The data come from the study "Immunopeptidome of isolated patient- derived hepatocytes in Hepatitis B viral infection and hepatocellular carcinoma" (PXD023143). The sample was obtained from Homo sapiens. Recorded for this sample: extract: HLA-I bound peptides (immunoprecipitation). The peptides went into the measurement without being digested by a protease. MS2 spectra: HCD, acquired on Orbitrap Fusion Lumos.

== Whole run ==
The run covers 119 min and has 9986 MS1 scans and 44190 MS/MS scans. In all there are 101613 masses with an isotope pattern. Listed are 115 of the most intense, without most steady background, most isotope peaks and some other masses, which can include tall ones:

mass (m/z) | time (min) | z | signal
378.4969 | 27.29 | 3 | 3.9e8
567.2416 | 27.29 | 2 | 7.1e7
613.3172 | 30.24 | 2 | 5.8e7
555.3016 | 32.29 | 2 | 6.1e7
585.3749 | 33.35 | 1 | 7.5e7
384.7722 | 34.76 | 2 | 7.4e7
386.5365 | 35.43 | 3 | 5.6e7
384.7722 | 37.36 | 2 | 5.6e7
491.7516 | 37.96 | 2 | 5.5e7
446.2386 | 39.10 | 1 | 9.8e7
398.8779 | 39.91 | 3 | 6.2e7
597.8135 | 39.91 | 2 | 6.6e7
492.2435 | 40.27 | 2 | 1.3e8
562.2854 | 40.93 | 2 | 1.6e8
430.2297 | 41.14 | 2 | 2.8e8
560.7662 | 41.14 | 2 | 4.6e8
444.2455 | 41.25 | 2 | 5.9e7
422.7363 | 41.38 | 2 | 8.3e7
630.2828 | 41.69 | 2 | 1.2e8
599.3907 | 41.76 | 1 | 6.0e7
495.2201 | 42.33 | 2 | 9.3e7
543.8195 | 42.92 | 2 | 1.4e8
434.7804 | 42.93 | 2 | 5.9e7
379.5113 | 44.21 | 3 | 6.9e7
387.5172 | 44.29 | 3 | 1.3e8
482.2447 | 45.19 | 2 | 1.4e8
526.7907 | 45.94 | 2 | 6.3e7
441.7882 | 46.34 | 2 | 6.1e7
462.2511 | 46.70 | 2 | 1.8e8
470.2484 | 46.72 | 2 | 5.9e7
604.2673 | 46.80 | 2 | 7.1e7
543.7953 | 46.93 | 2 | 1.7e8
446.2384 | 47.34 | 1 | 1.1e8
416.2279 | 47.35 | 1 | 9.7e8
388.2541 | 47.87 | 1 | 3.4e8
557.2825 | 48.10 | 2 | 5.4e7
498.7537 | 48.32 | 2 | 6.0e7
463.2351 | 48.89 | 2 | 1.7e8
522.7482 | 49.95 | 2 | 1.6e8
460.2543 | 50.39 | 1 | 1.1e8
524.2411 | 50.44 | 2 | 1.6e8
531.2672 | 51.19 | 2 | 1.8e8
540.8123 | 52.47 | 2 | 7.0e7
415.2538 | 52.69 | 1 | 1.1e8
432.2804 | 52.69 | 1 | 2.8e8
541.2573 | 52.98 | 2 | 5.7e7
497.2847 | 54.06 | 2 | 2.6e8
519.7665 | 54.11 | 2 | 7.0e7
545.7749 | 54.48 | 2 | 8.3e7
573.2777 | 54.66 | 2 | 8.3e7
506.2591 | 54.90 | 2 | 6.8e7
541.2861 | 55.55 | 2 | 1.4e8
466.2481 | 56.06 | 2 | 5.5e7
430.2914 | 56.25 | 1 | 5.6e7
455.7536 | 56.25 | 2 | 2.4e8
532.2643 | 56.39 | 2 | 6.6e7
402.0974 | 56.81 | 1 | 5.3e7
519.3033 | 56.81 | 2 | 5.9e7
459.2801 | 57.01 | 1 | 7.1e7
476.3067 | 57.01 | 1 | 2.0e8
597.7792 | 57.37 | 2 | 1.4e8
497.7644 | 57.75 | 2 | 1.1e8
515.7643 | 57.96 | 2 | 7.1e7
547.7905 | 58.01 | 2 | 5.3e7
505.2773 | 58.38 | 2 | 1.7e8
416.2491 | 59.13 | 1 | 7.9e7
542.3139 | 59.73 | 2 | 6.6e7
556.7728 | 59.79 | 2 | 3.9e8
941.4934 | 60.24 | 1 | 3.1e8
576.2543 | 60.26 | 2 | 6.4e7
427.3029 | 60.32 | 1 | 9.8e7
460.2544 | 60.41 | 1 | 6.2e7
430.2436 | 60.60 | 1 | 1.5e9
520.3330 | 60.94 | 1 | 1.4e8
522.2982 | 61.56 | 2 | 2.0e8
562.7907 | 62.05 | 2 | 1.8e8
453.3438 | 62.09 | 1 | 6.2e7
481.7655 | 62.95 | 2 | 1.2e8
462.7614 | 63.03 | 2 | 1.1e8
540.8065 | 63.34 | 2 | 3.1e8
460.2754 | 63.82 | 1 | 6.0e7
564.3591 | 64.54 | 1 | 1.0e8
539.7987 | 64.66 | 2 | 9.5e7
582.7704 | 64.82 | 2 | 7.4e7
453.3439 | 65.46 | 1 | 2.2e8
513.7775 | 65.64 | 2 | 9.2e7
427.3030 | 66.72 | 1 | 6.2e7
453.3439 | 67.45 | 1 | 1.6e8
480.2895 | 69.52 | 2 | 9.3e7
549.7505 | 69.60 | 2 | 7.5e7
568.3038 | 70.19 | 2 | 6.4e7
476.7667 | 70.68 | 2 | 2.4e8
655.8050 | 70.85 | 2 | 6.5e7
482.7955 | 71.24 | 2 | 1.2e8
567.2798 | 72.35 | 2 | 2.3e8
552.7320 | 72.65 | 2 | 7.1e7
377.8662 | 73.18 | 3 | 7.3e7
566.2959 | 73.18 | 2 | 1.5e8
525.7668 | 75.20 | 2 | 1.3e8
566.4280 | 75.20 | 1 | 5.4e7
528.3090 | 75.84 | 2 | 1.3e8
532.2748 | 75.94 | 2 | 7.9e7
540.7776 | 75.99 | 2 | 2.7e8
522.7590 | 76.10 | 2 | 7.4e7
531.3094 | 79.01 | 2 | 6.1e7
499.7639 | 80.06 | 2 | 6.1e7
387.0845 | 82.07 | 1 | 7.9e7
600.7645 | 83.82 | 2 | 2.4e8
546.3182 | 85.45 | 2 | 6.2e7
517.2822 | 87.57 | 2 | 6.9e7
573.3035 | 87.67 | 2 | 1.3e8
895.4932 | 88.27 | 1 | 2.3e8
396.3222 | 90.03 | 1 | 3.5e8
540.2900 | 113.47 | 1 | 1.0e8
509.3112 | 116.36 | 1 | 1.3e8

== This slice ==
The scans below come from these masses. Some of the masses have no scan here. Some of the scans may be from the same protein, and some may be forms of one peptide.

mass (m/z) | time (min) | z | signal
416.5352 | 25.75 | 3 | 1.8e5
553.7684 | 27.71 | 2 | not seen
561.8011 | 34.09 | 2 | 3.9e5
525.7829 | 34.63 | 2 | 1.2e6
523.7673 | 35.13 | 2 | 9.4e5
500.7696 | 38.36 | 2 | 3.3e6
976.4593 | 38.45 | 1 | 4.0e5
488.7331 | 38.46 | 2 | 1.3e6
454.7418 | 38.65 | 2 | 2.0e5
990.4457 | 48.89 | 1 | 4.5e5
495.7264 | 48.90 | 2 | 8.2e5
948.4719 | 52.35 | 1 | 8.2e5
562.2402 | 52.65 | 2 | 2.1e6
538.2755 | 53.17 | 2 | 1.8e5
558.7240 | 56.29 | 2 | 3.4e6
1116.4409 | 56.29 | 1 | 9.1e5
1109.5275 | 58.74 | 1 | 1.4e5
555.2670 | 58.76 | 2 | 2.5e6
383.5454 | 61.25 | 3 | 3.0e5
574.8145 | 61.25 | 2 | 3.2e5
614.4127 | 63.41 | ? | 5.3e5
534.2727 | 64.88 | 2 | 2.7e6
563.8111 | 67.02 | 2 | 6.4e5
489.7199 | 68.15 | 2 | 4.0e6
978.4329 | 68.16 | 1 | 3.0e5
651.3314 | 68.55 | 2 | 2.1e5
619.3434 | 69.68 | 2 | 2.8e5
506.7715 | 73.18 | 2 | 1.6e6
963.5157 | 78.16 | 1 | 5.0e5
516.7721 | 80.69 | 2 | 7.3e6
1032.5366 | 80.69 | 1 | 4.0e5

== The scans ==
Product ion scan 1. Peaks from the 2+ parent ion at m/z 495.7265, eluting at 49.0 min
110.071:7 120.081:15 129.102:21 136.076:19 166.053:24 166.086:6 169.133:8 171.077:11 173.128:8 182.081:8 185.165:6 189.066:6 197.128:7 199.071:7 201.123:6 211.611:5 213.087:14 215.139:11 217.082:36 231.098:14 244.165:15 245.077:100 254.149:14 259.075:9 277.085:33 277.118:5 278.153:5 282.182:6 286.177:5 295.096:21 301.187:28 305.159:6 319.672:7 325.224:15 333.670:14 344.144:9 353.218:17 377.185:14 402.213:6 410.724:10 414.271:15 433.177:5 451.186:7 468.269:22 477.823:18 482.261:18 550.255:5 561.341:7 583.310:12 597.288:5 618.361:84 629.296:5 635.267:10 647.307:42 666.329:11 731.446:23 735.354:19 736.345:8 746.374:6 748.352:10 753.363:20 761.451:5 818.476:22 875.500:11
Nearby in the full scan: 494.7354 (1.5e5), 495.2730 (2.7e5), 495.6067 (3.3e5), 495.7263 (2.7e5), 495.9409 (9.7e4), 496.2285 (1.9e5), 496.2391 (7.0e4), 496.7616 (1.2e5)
ID: DEVPVGVEM[Oxidation]
Chance of being right: 0.99
From: Zinc finger MYM-type protein 4 (ZMYM4, Q5VZL5)
Assignments: 166.053 [y1+]; 217.082 [a2+]; 231.098 [y2-CH4SO+]; 245.077 [b2+]; 254.149 [PVG internal]; 277.085 [y2-H2O+]; 295.096 [y2+]; 344.144 [b3+]; 353.218 [VPVG internal]; 433.177 [y4-H2O+]; 451.186 [y4+]; 482.261 [PVGVE internal]; 550.255 [y5+]; 583.310 [y6-CH4SO+]; 597.288 [b6+]; 629.296 [y6-H2O+]; 647.307 [y6+]; 746.374 [y7+]

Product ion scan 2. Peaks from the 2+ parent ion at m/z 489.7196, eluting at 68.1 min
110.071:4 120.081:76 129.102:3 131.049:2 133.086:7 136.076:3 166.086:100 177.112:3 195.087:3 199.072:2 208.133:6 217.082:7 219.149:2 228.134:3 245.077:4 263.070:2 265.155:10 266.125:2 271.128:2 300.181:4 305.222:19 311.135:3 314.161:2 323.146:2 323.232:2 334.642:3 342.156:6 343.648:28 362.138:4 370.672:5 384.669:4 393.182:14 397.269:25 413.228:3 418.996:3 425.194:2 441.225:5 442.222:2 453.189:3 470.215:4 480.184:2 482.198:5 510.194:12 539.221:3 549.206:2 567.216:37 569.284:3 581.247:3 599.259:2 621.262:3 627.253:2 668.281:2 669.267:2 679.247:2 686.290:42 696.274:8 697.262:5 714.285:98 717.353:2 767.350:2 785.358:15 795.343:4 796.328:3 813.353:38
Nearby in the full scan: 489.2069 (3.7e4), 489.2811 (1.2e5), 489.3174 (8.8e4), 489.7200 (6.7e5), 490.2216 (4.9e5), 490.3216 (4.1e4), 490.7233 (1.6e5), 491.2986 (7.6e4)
ID: DEQHGFVF
Chance of being right: 0.99
From: Folliculin (FLCN, Q8NFG4)
Assignments: 110.071 [immonium H]; 120.081 [immonium F]; 166.086 [y1+]; 195.087 [HG internal]; 217.082 [a2+]; 245.077 [b2+]; 265.155 [y2+]; 266.125 [QH internal]; 323.146 [QHG internal]; 342.156 [HGF internal]; 441.225 [HGFV internal]; 470.215 [QHGF internal]; 482.198 [a4+]; 510.194 [b4+]; 539.221 [a5+]; 549.206 [b5-H2O+]; 567.216 [b5+]; 686.290 [a6+]; 696.274 [b6-H2O+]; 697.262 [b6-NH3+]; 714.285 [b6+]; 785.358 [a7+]; 795.343 [b7-H2O+]; 796.328 [b7-NH3+]; 813.353 [b7+]

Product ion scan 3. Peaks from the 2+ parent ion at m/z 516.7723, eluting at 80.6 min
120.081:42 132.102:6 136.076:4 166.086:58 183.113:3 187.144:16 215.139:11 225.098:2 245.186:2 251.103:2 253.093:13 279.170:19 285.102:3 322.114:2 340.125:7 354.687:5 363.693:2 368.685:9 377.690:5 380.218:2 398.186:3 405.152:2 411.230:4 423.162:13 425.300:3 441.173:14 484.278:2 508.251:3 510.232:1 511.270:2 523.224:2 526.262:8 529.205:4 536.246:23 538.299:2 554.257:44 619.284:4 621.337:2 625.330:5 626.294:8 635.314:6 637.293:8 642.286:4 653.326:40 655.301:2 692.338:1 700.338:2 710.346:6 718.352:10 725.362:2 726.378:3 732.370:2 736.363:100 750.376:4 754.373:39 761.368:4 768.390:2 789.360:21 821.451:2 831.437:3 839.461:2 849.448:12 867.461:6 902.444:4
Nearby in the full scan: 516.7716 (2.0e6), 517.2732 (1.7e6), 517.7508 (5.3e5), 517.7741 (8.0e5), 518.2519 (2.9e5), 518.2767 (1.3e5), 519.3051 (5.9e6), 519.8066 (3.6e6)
ID: DHSTLVTLF
Chance of being right: 0.99
From: Caspase-2 (CASP2, P42575)
Assignments: 120.081 [immonium F]; 166.086 [y1+]; 187.144 [TL-CO internal]; 215.139 [TL internal]; 225.098 [a2+]; 253.093 [b2+]; 279.170 [y2+]; 322.114 [b3-H2O+]; 340.125 [b3+]; 368.685 [b7-H2O++]; 377.690 [b7++]; 380.218 [y3+]; 423.162 [b4-H2O+]; 441.173 [b4+]; 526.262 [a5+]; 536.246 [b5-H2O+]; 554.257 [b5+]; 625.330 [a6+]; 635.314 [b6-H2O+]; 653.326 [b6+]; 726.378 [a7+]; 736.363 [b7-H2O+]; 754.373 [b7+]; 839.461 [a8+]; 849.448 [b8-H2O+]; 867.461 [b8+]

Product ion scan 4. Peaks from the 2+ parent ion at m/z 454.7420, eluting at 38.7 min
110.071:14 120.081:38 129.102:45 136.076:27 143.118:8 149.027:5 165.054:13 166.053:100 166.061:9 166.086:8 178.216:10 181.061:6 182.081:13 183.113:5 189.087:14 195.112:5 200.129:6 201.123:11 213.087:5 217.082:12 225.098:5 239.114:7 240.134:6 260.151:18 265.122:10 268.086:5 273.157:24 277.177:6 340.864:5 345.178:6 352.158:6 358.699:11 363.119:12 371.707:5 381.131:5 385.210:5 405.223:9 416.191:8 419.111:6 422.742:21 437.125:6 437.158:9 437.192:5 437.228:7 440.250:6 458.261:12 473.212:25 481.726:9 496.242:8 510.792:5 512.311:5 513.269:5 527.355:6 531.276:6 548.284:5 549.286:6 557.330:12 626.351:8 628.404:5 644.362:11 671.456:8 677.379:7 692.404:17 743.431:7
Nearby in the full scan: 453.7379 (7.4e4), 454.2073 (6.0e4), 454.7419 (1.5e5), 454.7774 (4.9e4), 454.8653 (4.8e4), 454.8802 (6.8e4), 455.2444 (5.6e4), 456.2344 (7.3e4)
ID: SEKLVSVM[Oxidation]
Chance of being right: 0.99
From: Outer dense fiber protein 2 (ODF2, Q5BJF6)
Assignments: 166.053 [y1+]; 189.087 [a2+]; 201.123 [y2-CH4SO+]; 217.082 [b2+]; 265.122 [y2+]; 345.178 [b3+]; 352.158 [y3+]; 422.742 [precursor-CH4SO++]; 440.250 [b4-H2O+]; 458.261 [b4+]; 557.330 [b5+]; 626.351 [b6-H2O+]; 628.404 [y6-CH4SO+]; 644.362 [b6+]; 692.404 [y6+]; 743.431 [b7+]

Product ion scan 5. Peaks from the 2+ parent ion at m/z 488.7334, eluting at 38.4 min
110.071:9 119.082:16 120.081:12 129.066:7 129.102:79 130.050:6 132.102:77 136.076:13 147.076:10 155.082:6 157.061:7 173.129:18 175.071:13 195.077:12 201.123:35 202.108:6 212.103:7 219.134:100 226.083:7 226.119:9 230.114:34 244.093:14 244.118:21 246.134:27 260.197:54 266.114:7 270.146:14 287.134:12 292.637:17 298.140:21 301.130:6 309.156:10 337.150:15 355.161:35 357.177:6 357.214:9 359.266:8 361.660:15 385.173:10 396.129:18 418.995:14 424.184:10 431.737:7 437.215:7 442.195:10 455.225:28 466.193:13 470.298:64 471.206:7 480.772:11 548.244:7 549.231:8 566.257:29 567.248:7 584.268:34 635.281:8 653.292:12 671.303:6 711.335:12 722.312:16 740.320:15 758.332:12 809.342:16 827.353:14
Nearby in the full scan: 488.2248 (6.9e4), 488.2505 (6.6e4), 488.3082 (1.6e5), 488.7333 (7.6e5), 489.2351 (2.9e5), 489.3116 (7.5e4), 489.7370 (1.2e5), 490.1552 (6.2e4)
ID: TQGPAESSSL
Chance of being right: 0.99
From: Folliculin (FLCN, Q8NFG4)
Assignments: 132.102 [y1+]; 201.123 [y2-H2O+]; 212.103 [b2-H2O+]; 219.134 [y2+]; 226.119 [GPA internal]; 230.114 [b2+]; 287.134 [b3+]; 298.140 [PAE internal]; 355.161 [GPAE internal]; 385.173 [PAES internal]; 437.215 [b5-H2O+]; 455.225 [b5+]; 566.257 [b6-H2O+]; 584.268 [b6+]; 653.292 [b7-H2O+]; 671.303 [b7+]; 740.320 [b8-H2O+]; 758.332 [b8+]; 827.353 [b9-H2O+]

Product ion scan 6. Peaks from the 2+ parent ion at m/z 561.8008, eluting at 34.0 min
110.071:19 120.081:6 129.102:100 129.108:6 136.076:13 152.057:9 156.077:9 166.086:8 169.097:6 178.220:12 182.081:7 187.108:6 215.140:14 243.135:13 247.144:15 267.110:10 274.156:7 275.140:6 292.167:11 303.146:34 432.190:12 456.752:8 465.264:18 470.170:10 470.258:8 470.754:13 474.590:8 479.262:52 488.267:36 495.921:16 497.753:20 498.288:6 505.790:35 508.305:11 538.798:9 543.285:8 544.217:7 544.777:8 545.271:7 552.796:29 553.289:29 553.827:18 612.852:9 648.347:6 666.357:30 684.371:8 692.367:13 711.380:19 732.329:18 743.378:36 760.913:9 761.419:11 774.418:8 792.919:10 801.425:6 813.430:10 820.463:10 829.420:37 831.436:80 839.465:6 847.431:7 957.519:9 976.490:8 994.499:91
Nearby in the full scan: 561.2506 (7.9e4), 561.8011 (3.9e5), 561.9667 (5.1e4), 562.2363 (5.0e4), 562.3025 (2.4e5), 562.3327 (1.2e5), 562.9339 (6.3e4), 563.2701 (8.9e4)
ID: KYGTKIEHF
Chance of being right: 0.99
From: Sterol carrier protein 2 (SCP2, P22307)
Assignments: 110.071 [immonium H]; 120.081 [immonium F]; 136.076 [immonium Y]; 166.086 [y1+]; 215.140 [IE-CO internal]; 243.135 [IE internal]; 267.110 [EH internal]; 274.156 [b2-H2O+]; 275.140 [b2-NH3+]; 292.167 [b2+]; 303.146 [y2+]; 432.190 [y3+]; 470.258 [b8-H2O++]; 470.754 [b8-NH3++]; 479.262 [b8++]; 497.753 [y8++]; 545.271 [y4+]; 552.796 [precursor-H2O++]; 553.289 [precursor-NH3++]; 774.418 [y6+]; 813.430 [y7-H2O+]; 820.463 [b7+]; 831.436 [y7+]; 957.519 [b8+]; 976.490 [y8-H2O+]; 994.499 [y8+]

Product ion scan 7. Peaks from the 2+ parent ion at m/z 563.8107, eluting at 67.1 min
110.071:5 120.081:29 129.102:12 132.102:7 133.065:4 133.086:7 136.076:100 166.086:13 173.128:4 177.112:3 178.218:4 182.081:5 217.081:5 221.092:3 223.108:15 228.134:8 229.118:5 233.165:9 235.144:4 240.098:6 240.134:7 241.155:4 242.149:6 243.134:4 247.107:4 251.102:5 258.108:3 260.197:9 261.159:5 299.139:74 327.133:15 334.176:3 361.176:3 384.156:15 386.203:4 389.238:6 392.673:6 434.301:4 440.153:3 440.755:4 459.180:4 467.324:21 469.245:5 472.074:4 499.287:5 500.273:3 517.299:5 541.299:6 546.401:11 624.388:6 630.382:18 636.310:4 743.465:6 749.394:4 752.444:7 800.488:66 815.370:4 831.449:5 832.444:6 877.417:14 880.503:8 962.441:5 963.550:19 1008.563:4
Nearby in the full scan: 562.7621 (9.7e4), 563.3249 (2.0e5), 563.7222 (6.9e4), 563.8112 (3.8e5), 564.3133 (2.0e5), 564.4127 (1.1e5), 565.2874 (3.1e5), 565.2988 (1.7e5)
ID: YYGILQEKI
Chance of being right: 0.99
From: Solute carrier family 35 member B1 (SLC35B1, P78383)
Assignments: 132.102 [y1+]; 136.076 [immonium Y]; 221.092 [YG internal]; 240.098 [QE-H2O internal]; 242.149 [LQ internal]; 258.108 [QE internal]; 260.197 [y2+]; 299.139 [a2+]; 327.133 [b2+]; 334.176 [YGI internal]; 384.156 [b3+]; 386.203 [QEK internal]; 389.238 [y3+]; 499.287 [y4-H2O+]; 500.273 [y4-NH3+]; 517.299 [y4+]; 630.382 [y5+]; 743.465 [y6+]; 800.488 [y7+]; 963.550 [y8+]

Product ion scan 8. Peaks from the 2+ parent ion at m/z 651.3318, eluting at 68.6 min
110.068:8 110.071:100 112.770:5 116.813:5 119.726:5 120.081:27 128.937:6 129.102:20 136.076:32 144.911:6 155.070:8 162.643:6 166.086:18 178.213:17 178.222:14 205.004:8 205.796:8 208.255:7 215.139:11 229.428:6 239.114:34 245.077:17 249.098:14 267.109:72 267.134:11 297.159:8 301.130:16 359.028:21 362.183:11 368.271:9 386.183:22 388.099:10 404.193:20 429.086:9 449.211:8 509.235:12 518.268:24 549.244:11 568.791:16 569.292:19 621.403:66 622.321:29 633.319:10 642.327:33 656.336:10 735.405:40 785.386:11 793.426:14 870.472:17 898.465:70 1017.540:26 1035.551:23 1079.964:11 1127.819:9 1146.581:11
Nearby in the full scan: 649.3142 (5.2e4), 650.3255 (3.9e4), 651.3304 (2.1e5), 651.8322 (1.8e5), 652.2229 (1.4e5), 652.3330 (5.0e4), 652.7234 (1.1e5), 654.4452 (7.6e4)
ID: HELELIYHTF
Chance of being right: 0.99
From: Rap guanine nucleotide exchange factor 4 (RAPGEF4, Q8WZA2)
Assignments: 110.071 [immonium H]; 120.081 [immonium F]; 136.076 [immonium Y]; 166.086 [y1+]; 239.114 [a2+]; 249.098 [b2-H2O+]; 267.109 [b2+]; 267.134 [y2+]; 301.130 [YH internal]; 362.183 [b3-H2O+]; 386.183 [y3-H2O+]; 404.193 [y3+]; 509.235 [b4+]; 518.268 [b8++]; 549.244 [y4-H2O+]; 568.791 [b9++]; 569.292 [b9++ M+1]; 622.321 [b5+]; 642.327 [precursor-H2O++]; 735.405 [b6+]; 793.426 [y6+]; 870.472 [a7+]; 898.465 [b7+]; 1017.540 [y8-H2O+]; 1035.551 [y8+]; 1146.581 [y9-H2O+]

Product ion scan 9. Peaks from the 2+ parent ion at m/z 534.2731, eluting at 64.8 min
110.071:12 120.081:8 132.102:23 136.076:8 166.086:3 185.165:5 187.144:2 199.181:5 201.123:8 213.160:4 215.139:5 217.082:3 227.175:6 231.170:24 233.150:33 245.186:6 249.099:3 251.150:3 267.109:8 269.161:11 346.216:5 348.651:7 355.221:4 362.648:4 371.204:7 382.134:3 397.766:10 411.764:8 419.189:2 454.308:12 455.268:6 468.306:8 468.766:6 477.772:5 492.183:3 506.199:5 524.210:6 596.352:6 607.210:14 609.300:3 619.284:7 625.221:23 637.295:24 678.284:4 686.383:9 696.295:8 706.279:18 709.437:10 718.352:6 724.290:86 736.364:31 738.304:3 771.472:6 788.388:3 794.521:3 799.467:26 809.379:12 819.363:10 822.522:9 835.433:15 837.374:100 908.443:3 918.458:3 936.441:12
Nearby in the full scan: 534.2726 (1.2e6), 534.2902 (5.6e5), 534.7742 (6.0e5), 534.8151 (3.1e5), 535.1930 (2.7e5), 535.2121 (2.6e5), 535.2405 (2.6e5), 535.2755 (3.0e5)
ID: EHDQDVLVL
Chance of being right: 0.99
From: Rap guanine nucleotide exchange factor 4 (RAPGEF4, Q8WZA2)
Assignments: 110.071 [immonium H]; 132.102 [y1+]; 213.160 [y2-H2O+]; 231.170 [y2+]; 249.099 [b2-H2O+]; 267.109 [b2+]; 362.648 [b6++]; 382.134 [b3+]; 419.189 [b7++]; 492.183 [b4-H2O+]; 607.210 [b5-H2O+]; 625.221 [b5+]; 696.295 [a6+]; 706.279 [b6-H2O+]; 724.290 [b6+]; 809.379 [a7+]; 819.363 [b7-H2O+]; 837.374 [b7+]; 908.443 [a8+]; 936.441 [b8+]

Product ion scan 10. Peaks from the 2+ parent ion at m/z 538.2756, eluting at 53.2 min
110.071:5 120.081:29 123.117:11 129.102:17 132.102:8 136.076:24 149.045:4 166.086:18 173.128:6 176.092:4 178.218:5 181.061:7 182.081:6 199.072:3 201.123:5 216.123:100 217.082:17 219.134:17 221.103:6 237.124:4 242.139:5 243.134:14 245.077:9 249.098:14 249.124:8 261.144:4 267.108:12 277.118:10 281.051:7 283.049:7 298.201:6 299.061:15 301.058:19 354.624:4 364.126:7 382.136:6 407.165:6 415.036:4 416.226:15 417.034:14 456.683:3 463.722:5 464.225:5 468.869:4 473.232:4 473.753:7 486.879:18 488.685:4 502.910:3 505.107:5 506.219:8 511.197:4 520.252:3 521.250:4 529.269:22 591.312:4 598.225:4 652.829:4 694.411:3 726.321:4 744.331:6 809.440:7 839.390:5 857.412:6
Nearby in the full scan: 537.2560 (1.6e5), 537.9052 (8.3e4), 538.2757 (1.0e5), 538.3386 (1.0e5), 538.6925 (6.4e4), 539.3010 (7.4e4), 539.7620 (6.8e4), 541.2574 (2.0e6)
ID: EHDFSKISI
Chance of being right: 0.99
From: Transforming acidic coiled-coil-containing protein 1 (TACC1, O75410)
Assignments: 110.071 [immonium H]; 120.081 [immonium F]; 132.102 [y1+]; 201.123 [y2-H2O+]; 219.134 [y2+]; 249.098 [b2-H2O+]; 267.108 [b2+]; 364.126 [b3-H2O+]; 382.136 [b3+]; 463.722 [b8-H2O++]; 464.225 [b8-H2O++ M+1]; 473.753 [y8++]; 511.197 [b4-H2O+]; 529.269 [precursor-H2O++]; 598.225 [b5-H2O+]; 694.411 [y6+]; 726.321 [b6-H2O+]; 744.331 [b6+]; 809.440 [y7+]; 857.412 [b7+]

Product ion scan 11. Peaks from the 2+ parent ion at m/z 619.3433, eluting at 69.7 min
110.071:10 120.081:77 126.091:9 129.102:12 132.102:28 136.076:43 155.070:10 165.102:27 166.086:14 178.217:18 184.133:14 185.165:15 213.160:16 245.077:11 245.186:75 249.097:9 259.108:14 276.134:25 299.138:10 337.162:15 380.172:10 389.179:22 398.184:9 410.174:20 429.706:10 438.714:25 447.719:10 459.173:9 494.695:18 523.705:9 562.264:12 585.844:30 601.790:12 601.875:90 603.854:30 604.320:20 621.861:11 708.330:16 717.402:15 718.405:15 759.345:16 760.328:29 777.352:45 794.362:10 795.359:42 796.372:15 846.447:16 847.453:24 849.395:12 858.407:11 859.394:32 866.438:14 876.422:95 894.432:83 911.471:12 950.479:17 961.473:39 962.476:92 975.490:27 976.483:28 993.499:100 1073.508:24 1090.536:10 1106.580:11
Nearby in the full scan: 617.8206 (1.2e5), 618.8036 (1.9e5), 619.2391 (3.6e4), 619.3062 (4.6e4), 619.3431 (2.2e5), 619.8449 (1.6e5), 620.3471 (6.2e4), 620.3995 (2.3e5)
ID: QHAIEESVVLI
Chance of being right: 0.99
From: Eukaryotic translation initiation factor 3 subunit H (EIF3H, O15372)
Assignments: 110.071 [immonium H]; 132.102 [y1+]; 185.165 [VL-CO internal]; 213.160 [VL internal]; 245.186 [y2+]; 249.097 [b2-NH3+]; 337.162 [b3+]; 389.179 [b7-H2O++]; 398.184 [b7++]; 438.714 [b8-H2O++]; 447.719 [b8++]; 562.264 [b5-NH3+]; 708.330 [b6+]; 777.352 [b7-H2O+]; 795.359 [b7+]; 866.438 [a8+]; 876.422 [b8-H2O+]; 894.432 [b8+]; 975.490 [b9-H2O+]; 993.499 [b9+]; 1106.580 [b10+]

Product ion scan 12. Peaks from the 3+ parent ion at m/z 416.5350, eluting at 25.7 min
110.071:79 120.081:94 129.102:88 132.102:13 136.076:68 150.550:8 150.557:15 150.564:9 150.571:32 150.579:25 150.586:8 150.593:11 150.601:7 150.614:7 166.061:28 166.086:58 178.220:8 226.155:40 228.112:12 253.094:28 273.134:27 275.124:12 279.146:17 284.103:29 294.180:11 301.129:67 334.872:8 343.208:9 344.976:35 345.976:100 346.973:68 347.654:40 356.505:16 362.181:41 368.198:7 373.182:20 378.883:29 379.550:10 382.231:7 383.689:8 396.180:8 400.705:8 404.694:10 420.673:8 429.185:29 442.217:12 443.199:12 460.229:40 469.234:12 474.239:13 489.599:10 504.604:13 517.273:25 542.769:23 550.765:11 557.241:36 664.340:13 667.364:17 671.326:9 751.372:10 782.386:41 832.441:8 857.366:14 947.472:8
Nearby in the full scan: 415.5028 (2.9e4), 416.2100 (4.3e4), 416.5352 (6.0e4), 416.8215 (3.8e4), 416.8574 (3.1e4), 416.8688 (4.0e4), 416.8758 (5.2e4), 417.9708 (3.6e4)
ID: YHDGNRNPKF
Chance of being right: 0.99
From: Prolyl 4-hydroxylase subunit alpha-1 (P4HA1, P13674)
Assignments: 110.071 [immonium H]; 120.081 [immonium F]; 136.076 [immonium Y]; 166.086 [y1+]; 273.134 [a2+]; 294.180 [y2+]; 301.129 [b2+]; 362.181 [y9+++]; 420.673 [b7-NH3++]; 429.185 [b7++]; 442.217 [GNRN internal]; 443.199 [DGNR internal]; 474.239 [y8++]; 542.769 [y9++]; 832.441 [y7+]; 857.366 [b7+]; 947.472 [y8+]

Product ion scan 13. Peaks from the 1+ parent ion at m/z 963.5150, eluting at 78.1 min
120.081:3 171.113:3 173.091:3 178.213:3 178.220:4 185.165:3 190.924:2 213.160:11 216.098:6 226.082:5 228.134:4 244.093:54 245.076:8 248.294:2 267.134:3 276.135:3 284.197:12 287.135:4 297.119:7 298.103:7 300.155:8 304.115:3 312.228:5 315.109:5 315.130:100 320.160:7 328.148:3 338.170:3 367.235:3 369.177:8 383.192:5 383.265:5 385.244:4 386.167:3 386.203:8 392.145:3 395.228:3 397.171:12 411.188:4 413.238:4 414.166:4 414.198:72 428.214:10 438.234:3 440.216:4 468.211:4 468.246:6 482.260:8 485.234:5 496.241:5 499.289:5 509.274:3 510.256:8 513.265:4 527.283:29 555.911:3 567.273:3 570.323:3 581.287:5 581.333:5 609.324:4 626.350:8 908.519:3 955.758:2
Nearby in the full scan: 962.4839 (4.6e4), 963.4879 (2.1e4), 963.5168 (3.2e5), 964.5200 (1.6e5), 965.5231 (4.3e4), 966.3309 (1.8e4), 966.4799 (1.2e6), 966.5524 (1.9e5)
ID: NEAVLVATF
Chance of being right: 0.99
From: Echinoderm microtubule-associated protein-like 2 (EML2, O95834)
Assignments: 120.081 [immonium F]; 171.113 [AV internal]; 173.091 [AT internal]; 185.165 [VL-CO internal]; 213.160 [VL internal]; 216.098 [a2+]; 244.093 [b2+]; 267.134 [y2+]; 284.197 [AVL internal]; 287.135 [a3+]; 300.155 [EAV internal]; 312.228 [VLV internal]; 315.130 [b3+]; 320.160 [y3-H2O+]; 338.170 [y3+]; 383.265 [AVLV internal]; 385.244 [LVAT internal]; 386.203 [a4+]; 397.171 [b4-NH3+]; 413.238 [EAVL internal]; 414.198 [b4+]; 499.289 [a5+]; 509.274 [b5-H2O+]; 510.256 [b5-NH3+]; 527.283 [b5+]; 609.324 [b6-NH3+]; 626.350 [b6+]

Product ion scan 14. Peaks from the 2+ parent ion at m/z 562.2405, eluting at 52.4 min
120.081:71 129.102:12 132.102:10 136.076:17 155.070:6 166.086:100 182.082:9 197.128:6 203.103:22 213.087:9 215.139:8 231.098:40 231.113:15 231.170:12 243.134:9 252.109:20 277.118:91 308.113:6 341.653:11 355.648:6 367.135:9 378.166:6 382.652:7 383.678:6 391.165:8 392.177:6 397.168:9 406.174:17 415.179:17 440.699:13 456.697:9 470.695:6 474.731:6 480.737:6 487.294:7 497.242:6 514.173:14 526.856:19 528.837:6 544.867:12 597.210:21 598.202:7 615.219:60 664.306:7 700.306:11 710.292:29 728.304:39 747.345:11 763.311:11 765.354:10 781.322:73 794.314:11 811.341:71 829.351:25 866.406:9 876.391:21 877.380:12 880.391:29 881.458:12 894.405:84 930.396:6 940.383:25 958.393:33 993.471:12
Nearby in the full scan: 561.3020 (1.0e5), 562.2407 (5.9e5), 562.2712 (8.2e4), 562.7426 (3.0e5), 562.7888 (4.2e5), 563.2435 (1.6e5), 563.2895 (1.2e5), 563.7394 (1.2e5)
ID: NHDM[Oxidation]TLTEF
Chance of being right: 0.99
From: Heme A synthase COX15 (COX15, Q7KZN9)
Assignments: 120.081 [immonium F]; 166.086 [y1+]; 197.128 [TL-H2O internal]; 203.103 [TE-CO internal]; 213.087 [TE-H2O internal]; 215.139 [TL internal]; 231.098 [TE internal]; 252.109 [b2+]; 277.118 [y2-H2O+]; 308.113 [b5++]; 355.648 [b6-H2O++]; 367.135 [b3+]; 378.166 [y3-H2O+]; 406.174 [b7-H2O++]; 415.179 [b7++]; 470.695 [b8-H2O++]; 514.173 [b4+]; 597.210 [b5-H2O+]; 615.219 [b5+]; 664.306 [b6-CH4SO+]; 700.306 [a6+]; 710.292 [b6-H2O+]; 728.304 [b6+]; 765.354 [b7-CH4SO+]; 811.341 [b7-H2O+]; 829.351 [b7+]; 930.396 [a8+]; 940.383 [b8-H2O+]; 958.393 [b8+]

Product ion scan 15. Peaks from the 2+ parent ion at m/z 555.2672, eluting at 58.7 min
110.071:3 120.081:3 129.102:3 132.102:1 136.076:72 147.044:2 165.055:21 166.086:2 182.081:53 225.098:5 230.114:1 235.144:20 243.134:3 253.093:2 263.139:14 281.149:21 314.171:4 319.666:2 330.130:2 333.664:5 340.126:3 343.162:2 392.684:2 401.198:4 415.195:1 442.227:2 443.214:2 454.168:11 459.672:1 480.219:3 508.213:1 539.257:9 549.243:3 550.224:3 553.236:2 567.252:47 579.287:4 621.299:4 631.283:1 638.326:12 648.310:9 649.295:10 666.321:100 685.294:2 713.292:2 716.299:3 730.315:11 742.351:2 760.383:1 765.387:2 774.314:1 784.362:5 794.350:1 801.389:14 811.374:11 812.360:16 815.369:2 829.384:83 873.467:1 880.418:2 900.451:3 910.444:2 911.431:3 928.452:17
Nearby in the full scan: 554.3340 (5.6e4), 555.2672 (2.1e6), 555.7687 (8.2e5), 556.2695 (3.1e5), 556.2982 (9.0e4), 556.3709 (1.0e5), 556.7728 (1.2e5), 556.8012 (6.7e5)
ID: SHDNLVYVY
Chance of being right: 0.99
From: Echinoderm microtubule-associated protein-like 2 (EML2, O95834)
Assignments: 110.071 [immonium H]; 136.076 [immonium Y]; 182.081 [y1+]; 225.098 [b2+]; 253.093 [HD internal]; 263.139 [y2-H2O+]; 281.149 [y2+]; 333.664 [b6++]; 340.126 [b3+]; 343.162 [DNL internal]; 415.195 [b7++]; 442.227 [DNLV internal]; 454.168 [b4+]; 480.219 [HDNL internal]; 539.257 [a5+]; 549.243 [b5-H2O+]; 550.224 [b5-NH3+]; 567.252 [b5+]; 638.326 [a6+]; 648.310 [b6-H2O+]; 649.295 [b6-NH3+]; 666.321 [b6+]; 801.389 [a7+]; 811.374 [b7-H2O+]; 812.360 [b7-NH3+]; 829.384 [b7+]; 900.451 [a8+]; 910.444 [b8-H2O+]; 911.431 [b8-NH3+]; 928.452 [b8+]

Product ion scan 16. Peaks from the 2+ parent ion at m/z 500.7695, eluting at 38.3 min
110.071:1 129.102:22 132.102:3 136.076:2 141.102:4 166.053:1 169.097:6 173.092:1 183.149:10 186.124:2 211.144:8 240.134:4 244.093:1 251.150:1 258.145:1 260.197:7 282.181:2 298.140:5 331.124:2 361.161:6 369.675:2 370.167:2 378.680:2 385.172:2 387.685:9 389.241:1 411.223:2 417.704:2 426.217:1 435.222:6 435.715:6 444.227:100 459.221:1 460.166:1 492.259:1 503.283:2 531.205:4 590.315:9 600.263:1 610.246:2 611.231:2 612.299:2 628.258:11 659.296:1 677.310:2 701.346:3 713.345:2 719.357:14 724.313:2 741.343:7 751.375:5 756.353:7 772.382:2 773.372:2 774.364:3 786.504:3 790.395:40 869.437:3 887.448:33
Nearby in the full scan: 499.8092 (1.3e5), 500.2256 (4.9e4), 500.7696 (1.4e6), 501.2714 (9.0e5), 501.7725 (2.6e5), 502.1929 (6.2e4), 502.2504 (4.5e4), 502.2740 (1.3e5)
ID: LPAESNEKI
Chance of being right: 0.99
From: Oxysterol-binding protein 1 (OSBP, P22059)
Assignments: 132.102 [y1+]; 141.102 [PA-CO internal]; 169.097 [PA internal]; 183.149 [a2+]; 211.144 [b2+]; 240.134 [EK-H2O internal]; 244.093 [NE internal]; 258.145 [EK internal]; 260.197 [y2+]; 282.181 [b3+]; 298.140 [PAE internal]; 331.124 [ESN internal]; 385.172 [PAES internal]; 389.241 [y3+]; 411.223 [b4+]; 426.217 [b8-H2O++]; 435.222 [b8++]; 435.715 [y8-NH3++]; 444.227 [y8++]; 459.221 [SNEK internal]; 460.166 [ESNE internal]; 492.259 [precursor-NH3++]; 503.283 [y4+]; 590.315 [y5+]; 612.299 [b6+]; 628.258 [PAESNE internal]; 701.346 [y6-H2O+]; 713.345 [a7+]; 719.357 [y6+]; 724.313 [b7-NH3+]; 741.343 [b7+]; 772.382 [y7-H2O+]; 773.372 [y7-NH3+]; 790.395 [y7+]; 869.437 [b8+]; 887.448 [y8+]

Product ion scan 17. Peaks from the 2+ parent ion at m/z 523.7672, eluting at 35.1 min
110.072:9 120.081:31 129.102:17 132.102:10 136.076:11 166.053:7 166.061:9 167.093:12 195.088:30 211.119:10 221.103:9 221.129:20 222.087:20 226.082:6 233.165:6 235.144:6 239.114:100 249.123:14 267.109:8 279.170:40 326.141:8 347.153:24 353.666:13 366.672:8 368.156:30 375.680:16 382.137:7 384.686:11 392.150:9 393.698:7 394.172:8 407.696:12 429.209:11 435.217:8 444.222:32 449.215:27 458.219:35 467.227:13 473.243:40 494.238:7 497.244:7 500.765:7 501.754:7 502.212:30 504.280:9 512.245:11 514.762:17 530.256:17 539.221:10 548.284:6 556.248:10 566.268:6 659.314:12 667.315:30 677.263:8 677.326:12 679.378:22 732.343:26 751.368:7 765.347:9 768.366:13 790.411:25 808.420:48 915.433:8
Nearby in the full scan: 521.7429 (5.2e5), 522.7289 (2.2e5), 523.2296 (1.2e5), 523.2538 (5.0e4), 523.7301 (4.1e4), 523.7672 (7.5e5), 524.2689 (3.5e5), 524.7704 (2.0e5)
ID: THEGNKTFI
Chance of being right: 0.99
From: Rap guanine nucleotide exchange factor 4 (RAPGEF4, Q8WZA2)
Assignments: 110.072 [immonium H]; 120.081 [immonium F]; 132.102 [y1+]; 211.119 [a2+]; 221.103 [b2-H2O+]; 221.129 [TF-CO internal]; 239.114 [b2+]; 249.123 [TF internal]; 267.109 [HE internal]; 279.170 [y2+]; 368.156 [b3+]; 375.680 [b7-H2O++]; 384.686 [b7++]; 429.209 [EGNK internal]; 449.215 [b8-H2O++]; 458.219 [b8++]; 473.243 [y8++]; 514.762 [precursor-H2O++]; 539.221 [b5+]; 667.315 [b6+]; 679.378 [y6+]; 768.366 [b7+]; 790.411 [y7-H2O+]; 808.420 [y7+]; 915.433 [b8+]

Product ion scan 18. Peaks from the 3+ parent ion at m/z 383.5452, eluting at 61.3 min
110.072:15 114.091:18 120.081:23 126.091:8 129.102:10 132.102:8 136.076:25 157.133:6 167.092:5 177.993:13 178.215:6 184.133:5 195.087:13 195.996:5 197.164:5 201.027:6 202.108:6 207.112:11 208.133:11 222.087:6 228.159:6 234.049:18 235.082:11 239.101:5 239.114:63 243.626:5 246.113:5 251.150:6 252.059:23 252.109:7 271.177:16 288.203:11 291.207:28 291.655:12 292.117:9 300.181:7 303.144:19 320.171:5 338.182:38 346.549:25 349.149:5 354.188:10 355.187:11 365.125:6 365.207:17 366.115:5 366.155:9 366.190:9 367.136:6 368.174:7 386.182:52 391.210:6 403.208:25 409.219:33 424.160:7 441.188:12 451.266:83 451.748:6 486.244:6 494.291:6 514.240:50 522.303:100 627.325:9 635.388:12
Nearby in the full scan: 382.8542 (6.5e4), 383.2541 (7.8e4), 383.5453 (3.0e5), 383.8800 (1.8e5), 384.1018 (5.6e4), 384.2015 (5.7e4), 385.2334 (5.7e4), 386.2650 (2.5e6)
ID: THFQLAYRL
Chance of being right: 0.99
From: Caspase-2 (CASP2, P42575)
Assignments: 110.072 [immonium H]; 114.091 [y1-H2O+]; 120.081 [immonium F]; 132.102 [y1+]; 136.076 [immonium Y]; 239.114 [b2+]; 271.177 [y2-NH3+]; 288.203 [y2+]; 320.171 [YR internal]; 368.174 [b3-H2O+]; 386.182 [b3+]; 391.210 [AYR internal]; 451.266 [y3+]; 486.244 [a4+]; 514.240 [b4+]; 522.303 [y4+]; 627.325 [b5+]; 635.388 [y5+]

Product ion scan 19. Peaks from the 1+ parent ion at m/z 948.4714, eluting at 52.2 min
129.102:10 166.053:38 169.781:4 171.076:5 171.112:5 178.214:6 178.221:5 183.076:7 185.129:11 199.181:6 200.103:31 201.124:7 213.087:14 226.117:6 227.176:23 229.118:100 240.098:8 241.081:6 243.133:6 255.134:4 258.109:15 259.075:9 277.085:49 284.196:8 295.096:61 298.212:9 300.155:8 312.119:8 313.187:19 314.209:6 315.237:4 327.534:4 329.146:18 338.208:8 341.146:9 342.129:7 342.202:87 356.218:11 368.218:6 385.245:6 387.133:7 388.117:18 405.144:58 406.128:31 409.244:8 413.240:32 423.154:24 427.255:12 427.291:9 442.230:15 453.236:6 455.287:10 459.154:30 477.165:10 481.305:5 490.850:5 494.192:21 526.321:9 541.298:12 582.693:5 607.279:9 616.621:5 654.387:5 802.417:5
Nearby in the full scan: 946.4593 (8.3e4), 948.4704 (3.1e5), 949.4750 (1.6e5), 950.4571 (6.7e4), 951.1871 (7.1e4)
ID: VEILAQEM[Oxidation]
Chance of being right: 0.99
From: Sterol carrier protein 2 (SCP2, P22307)
Assignments: 166.053 [y1+]; 201.124 [a2+]; 229.118 [b2+]; 277.085 [y2-H2O+]; 295.096 [y2+]; 298.212 [ILA internal]; 313.187 [LAQ internal]; 314.209 [a3+]; 329.146 [AQE internal]; 338.208 [EIL-H2O internal]; 342.202 [b3+]; 356.218 [EIL internal]; 405.144 [y3-H2O+]; 423.154 [y3+]; 427.255 [EILA internal]; 427.291 [a4+]; 442.230 [LAQE internal]; 455.287 [b4+]; 477.165 [y4-NH3+]; 494.192 [y4+]; 526.321 [b5+]; 607.279 [y5+]; 654.387 [b6+]

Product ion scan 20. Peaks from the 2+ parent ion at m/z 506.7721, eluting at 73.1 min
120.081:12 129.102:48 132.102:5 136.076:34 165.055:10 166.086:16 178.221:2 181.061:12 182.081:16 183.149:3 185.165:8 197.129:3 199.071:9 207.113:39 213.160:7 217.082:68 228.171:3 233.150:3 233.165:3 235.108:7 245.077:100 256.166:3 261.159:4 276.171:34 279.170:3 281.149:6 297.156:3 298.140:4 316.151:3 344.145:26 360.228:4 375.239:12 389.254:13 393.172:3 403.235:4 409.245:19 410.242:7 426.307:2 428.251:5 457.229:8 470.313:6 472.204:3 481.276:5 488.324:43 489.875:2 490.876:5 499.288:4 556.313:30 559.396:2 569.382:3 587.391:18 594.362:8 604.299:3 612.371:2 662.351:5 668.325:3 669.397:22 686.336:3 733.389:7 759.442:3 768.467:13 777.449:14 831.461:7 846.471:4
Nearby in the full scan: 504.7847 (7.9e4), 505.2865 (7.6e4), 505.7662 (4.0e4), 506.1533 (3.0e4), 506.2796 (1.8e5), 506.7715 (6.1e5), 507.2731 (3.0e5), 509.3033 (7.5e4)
ID: DEVLFKVY
Chance of being right: 0.99
From: Rap guanine nucleotide exchange factor 4 (RAPGEF4, Q8WZA2)
Assignments: 120.081 [immonium F]; 136.076 [immonium Y]; 182.081 [y1+]; 185.165 [VL-CO internal]; 213.160 [VL internal]; 217.082 [a2+]; 228.171 [KV internal]; 233.165 [LF-CO internal]; 245.077 [b2+]; 261.159 [LF internal]; 276.171 [FK internal]; 281.149 [y2+]; 316.151 [a3+]; 344.145 [b3+]; 360.228 [VLF internal]; 375.239 [FKV internal]; 389.254 [LFK internal]; 409.245 [y3+]; 457.229 [b4+]; 488.324 [VLFK internal]; 556.313 [y4+]; 604.299 [b5+]; 669.397 [y5+]; 768.467 [y6+]; 831.461 [b7+]

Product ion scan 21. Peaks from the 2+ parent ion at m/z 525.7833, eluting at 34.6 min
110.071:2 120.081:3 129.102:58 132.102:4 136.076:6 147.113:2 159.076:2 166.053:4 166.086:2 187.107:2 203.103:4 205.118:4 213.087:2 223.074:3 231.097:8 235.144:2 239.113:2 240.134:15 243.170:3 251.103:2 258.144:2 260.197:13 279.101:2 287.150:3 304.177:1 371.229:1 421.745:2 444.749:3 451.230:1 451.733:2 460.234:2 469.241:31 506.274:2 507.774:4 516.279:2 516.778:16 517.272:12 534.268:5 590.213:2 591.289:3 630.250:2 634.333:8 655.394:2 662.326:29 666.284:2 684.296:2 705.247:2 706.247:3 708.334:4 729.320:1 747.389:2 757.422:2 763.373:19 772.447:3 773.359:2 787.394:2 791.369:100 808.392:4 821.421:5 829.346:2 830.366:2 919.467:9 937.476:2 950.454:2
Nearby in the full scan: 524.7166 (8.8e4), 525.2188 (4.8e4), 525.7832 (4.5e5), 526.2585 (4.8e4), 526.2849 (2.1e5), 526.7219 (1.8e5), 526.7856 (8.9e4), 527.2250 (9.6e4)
ID: FRTEGAEKL
Chance of being right: 0.99
From: Microfibrillar-associated protein 3-like (MFAP3L, O75121) (or a close relative)
Assignments: 120.081 [immonium F]; 132.102 [y1+]; 203.103 [TE-CO internal]; 213.087 [TE-H2O internal]; 231.097 [TE internal]; 240.134 [EK-H2O internal]; 243.170 [y2-NH3+]; 258.144 [EK internal]; 260.197 [y2+]; 287.150 [b2-NH3+]; 304.177 [b2+]; 371.229 [y3-H2O+]; 451.230 [b8-H2O++]; 451.733 [b8-H2O++ M+1]; 460.234 [b8++]; 506.274 [a4+]; 516.778 [precursor-H2O++]; 517.272 [precursor-NH3++]; 534.268 [b4+]; 591.289 [b5+]; 634.333 [a6+]; 662.326 [b6+]; 747.389 [y7+]; 763.373 [a7+]; 773.359 [b7-H2O+]; 791.369 [b7+]; 919.467 [b8+]

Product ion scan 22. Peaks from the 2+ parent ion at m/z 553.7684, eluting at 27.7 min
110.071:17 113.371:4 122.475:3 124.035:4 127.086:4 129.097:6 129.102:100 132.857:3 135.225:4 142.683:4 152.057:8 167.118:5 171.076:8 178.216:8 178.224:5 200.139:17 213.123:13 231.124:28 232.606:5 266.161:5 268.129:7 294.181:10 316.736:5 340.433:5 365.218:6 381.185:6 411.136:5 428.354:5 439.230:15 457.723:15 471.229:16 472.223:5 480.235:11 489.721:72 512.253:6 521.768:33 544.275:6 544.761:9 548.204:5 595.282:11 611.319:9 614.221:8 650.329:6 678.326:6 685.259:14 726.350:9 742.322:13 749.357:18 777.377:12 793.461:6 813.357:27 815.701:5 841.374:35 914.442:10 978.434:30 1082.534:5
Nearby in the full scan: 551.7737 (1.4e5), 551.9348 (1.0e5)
ID: KHDDVM[Oxidation]AKF
Chance of being right: 0.99
From: 26S proteasome non-ATPase regulatory subunit 1 (PSMD1, Q99460)
Assignments: 110.071 [immonium H]; 266.161 [b2+]; 294.181 [y2+]; 365.218 [y3+]; 381.185 [b3+]; 457.723 [y8-CH4SO++]; 471.229 [b8++]; 489.721 [y8++]; 512.253 [y4+]; 521.768 [precursor-CH4SO++]; 544.761 [precursor-H2O++]; 595.282 [b5+]; 611.319 [y5+]; 726.350 [y6+]; 742.322 [b6+]; 749.357 [b7-CH4SO+]; 777.377 [y7-CH4SO+]; 813.357 [b7+]; 841.374 [y7+]; 914.442 [y8-CH4SO+]; 978.434 [y8+]

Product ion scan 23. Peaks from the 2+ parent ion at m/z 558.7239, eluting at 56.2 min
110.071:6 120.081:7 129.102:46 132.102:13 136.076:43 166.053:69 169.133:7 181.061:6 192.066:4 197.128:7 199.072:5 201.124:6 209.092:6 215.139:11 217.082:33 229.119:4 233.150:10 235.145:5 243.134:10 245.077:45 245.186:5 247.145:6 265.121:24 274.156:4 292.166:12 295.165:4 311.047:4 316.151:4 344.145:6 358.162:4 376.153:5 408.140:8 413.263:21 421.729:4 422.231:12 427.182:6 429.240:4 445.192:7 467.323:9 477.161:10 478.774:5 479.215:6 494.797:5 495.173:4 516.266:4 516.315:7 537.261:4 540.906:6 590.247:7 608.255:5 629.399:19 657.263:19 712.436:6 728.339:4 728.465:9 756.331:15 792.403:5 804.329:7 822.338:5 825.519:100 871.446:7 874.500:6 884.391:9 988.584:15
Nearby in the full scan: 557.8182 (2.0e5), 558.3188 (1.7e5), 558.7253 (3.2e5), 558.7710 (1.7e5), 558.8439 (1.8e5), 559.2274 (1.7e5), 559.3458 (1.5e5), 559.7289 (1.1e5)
ID: DEYSLDEVM[Oxidation]
Chance of being right: 0.99
From: Sterol carrier protein 2 (SCP2, P22307)
Assignments: 136.076 [immonium Y]; 166.053 [y1+]; 201.124 [y2-CH4SO+]; 217.082 [a2+]; 245.077 [b2+]; 265.121 [y2+]; 316.151 [SLD internal]; 344.145 [DEV internal]; 358.162 [LDE internal]; 376.153 [y3-H2O+]; 408.140 [b3+]; 445.192 [y4-CH4SO+]; 477.161 [b4-H2O+]; 479.215 [YSLD internal]; 495.173 [b4+]; 590.247 [b5-H2O+]; 608.255 [b5+]
Probably mixed in: KYPVLVERI (2+, m/z 558.84): 132.102 [y1+]; 292.166 [b2+]; 516.315 [y4+]; 629.399 [y5+]; 728.465 [y6+]; 825.519 [y7+]; 988.584 [y8+]

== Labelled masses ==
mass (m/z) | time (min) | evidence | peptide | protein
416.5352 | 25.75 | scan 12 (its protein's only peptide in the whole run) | YHDGNRNPKF | P4HA1 (rests on one peptide)
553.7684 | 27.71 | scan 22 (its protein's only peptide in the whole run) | KHDDVM[Oxidation]AKF | PSMD1 (rests on one peptide)
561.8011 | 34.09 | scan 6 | KYGTKIEHF | SCP2
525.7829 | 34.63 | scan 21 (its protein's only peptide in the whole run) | FRTEGAEKL | MFAP3L (or a close relative) (rests on one peptide)
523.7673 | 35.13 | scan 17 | THEGNKTFI | RAPGEF4
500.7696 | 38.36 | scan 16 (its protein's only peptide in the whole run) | LPAESNEKI | OSBP (rests on one peptide)
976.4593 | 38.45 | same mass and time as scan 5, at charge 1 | TQGPAESSSL | FLCN
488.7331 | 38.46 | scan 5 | TQGPAESSSL | FLCN
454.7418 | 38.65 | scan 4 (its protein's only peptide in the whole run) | SEKLVSVM[Oxidation] | ODF2 (rests on one peptide)
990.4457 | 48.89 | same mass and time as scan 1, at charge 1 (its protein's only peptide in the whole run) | DEVPVGVEM[Oxidation] | ZMYM4 (rests on one peptide)
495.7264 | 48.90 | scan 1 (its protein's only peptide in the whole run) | DEVPVGVEM[Oxidation] | ZMYM4 (rests on one peptide)
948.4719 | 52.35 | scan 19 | VEILAQEM[Oxidation] | SCP2
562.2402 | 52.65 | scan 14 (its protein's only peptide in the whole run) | NHDM[Oxidation]TLTEF | COX15 (rests on one peptide)
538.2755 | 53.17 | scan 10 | EHDFSKISI | TACC1
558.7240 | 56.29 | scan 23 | DEYSLDEVM[Oxidation] | SCP2
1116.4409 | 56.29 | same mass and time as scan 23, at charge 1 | DEYSLDEVM[Oxidation] | SCP2
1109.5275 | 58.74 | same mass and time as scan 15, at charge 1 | SHDNLVYVY | EML2
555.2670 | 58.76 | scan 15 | SHDNLVYVY | EML2
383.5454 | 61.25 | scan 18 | THFQLAYRL | CASP2
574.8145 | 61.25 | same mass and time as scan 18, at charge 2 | THFQLAYRL | CASP2
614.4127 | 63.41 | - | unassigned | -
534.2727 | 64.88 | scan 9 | EHDQDVLVL | RAPGEF4
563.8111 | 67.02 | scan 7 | YYGILQEKI | SLC35B1
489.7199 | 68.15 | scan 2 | DEQHGFVF | FLCN
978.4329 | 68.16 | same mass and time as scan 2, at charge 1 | DEQHGFVF | FLCN
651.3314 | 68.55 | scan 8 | HELELIYHTF | RAPGEF4
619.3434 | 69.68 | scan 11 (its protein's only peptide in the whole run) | QHAIEESVVLI | EIF3H (rests on one peptide)
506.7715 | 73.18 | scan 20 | DEVLFKVY | RAPGEF4
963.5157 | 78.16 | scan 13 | NEAVLVATF | EML2
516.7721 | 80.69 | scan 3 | DHSTLVTLF | CASP2
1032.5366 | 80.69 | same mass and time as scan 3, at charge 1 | DHSTLVTLF | CASP2

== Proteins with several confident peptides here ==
- Scans 2 and 5: 2 peptides of Folliculin (FLCN, Q8NFG4). These scans cover residues 145-152 and 323-332 of its 579 residues.
- Scans 3 and 18: 2 peptides of Caspase-2 (CASP2, P42575). These scans cover residues 186-194 and 225-233 of its 452 residues.
- Scans 6, 19 and 23: 3 peptides of Sterol carrier protein 2 (SCP2, P22307). These scans cover residues 173-181, 202-210 and 252-259 of its 547 residues.
- Scans 8, 9, 17 and 20: 4 peptides of Rap guanine nucleotide exchange factor 4 (RAPGEF4, Q8WZA2). These scans cover residues 469-477, 668-675, 792-801 and 934-942 of its 1011 residues.
- Scans 13 and 15: 2 peptides of Echinoderm microtubule-associated protein-like 2 (EML2, O95834). These scans cover residues 205-213 and 479-487 of its 649 residues.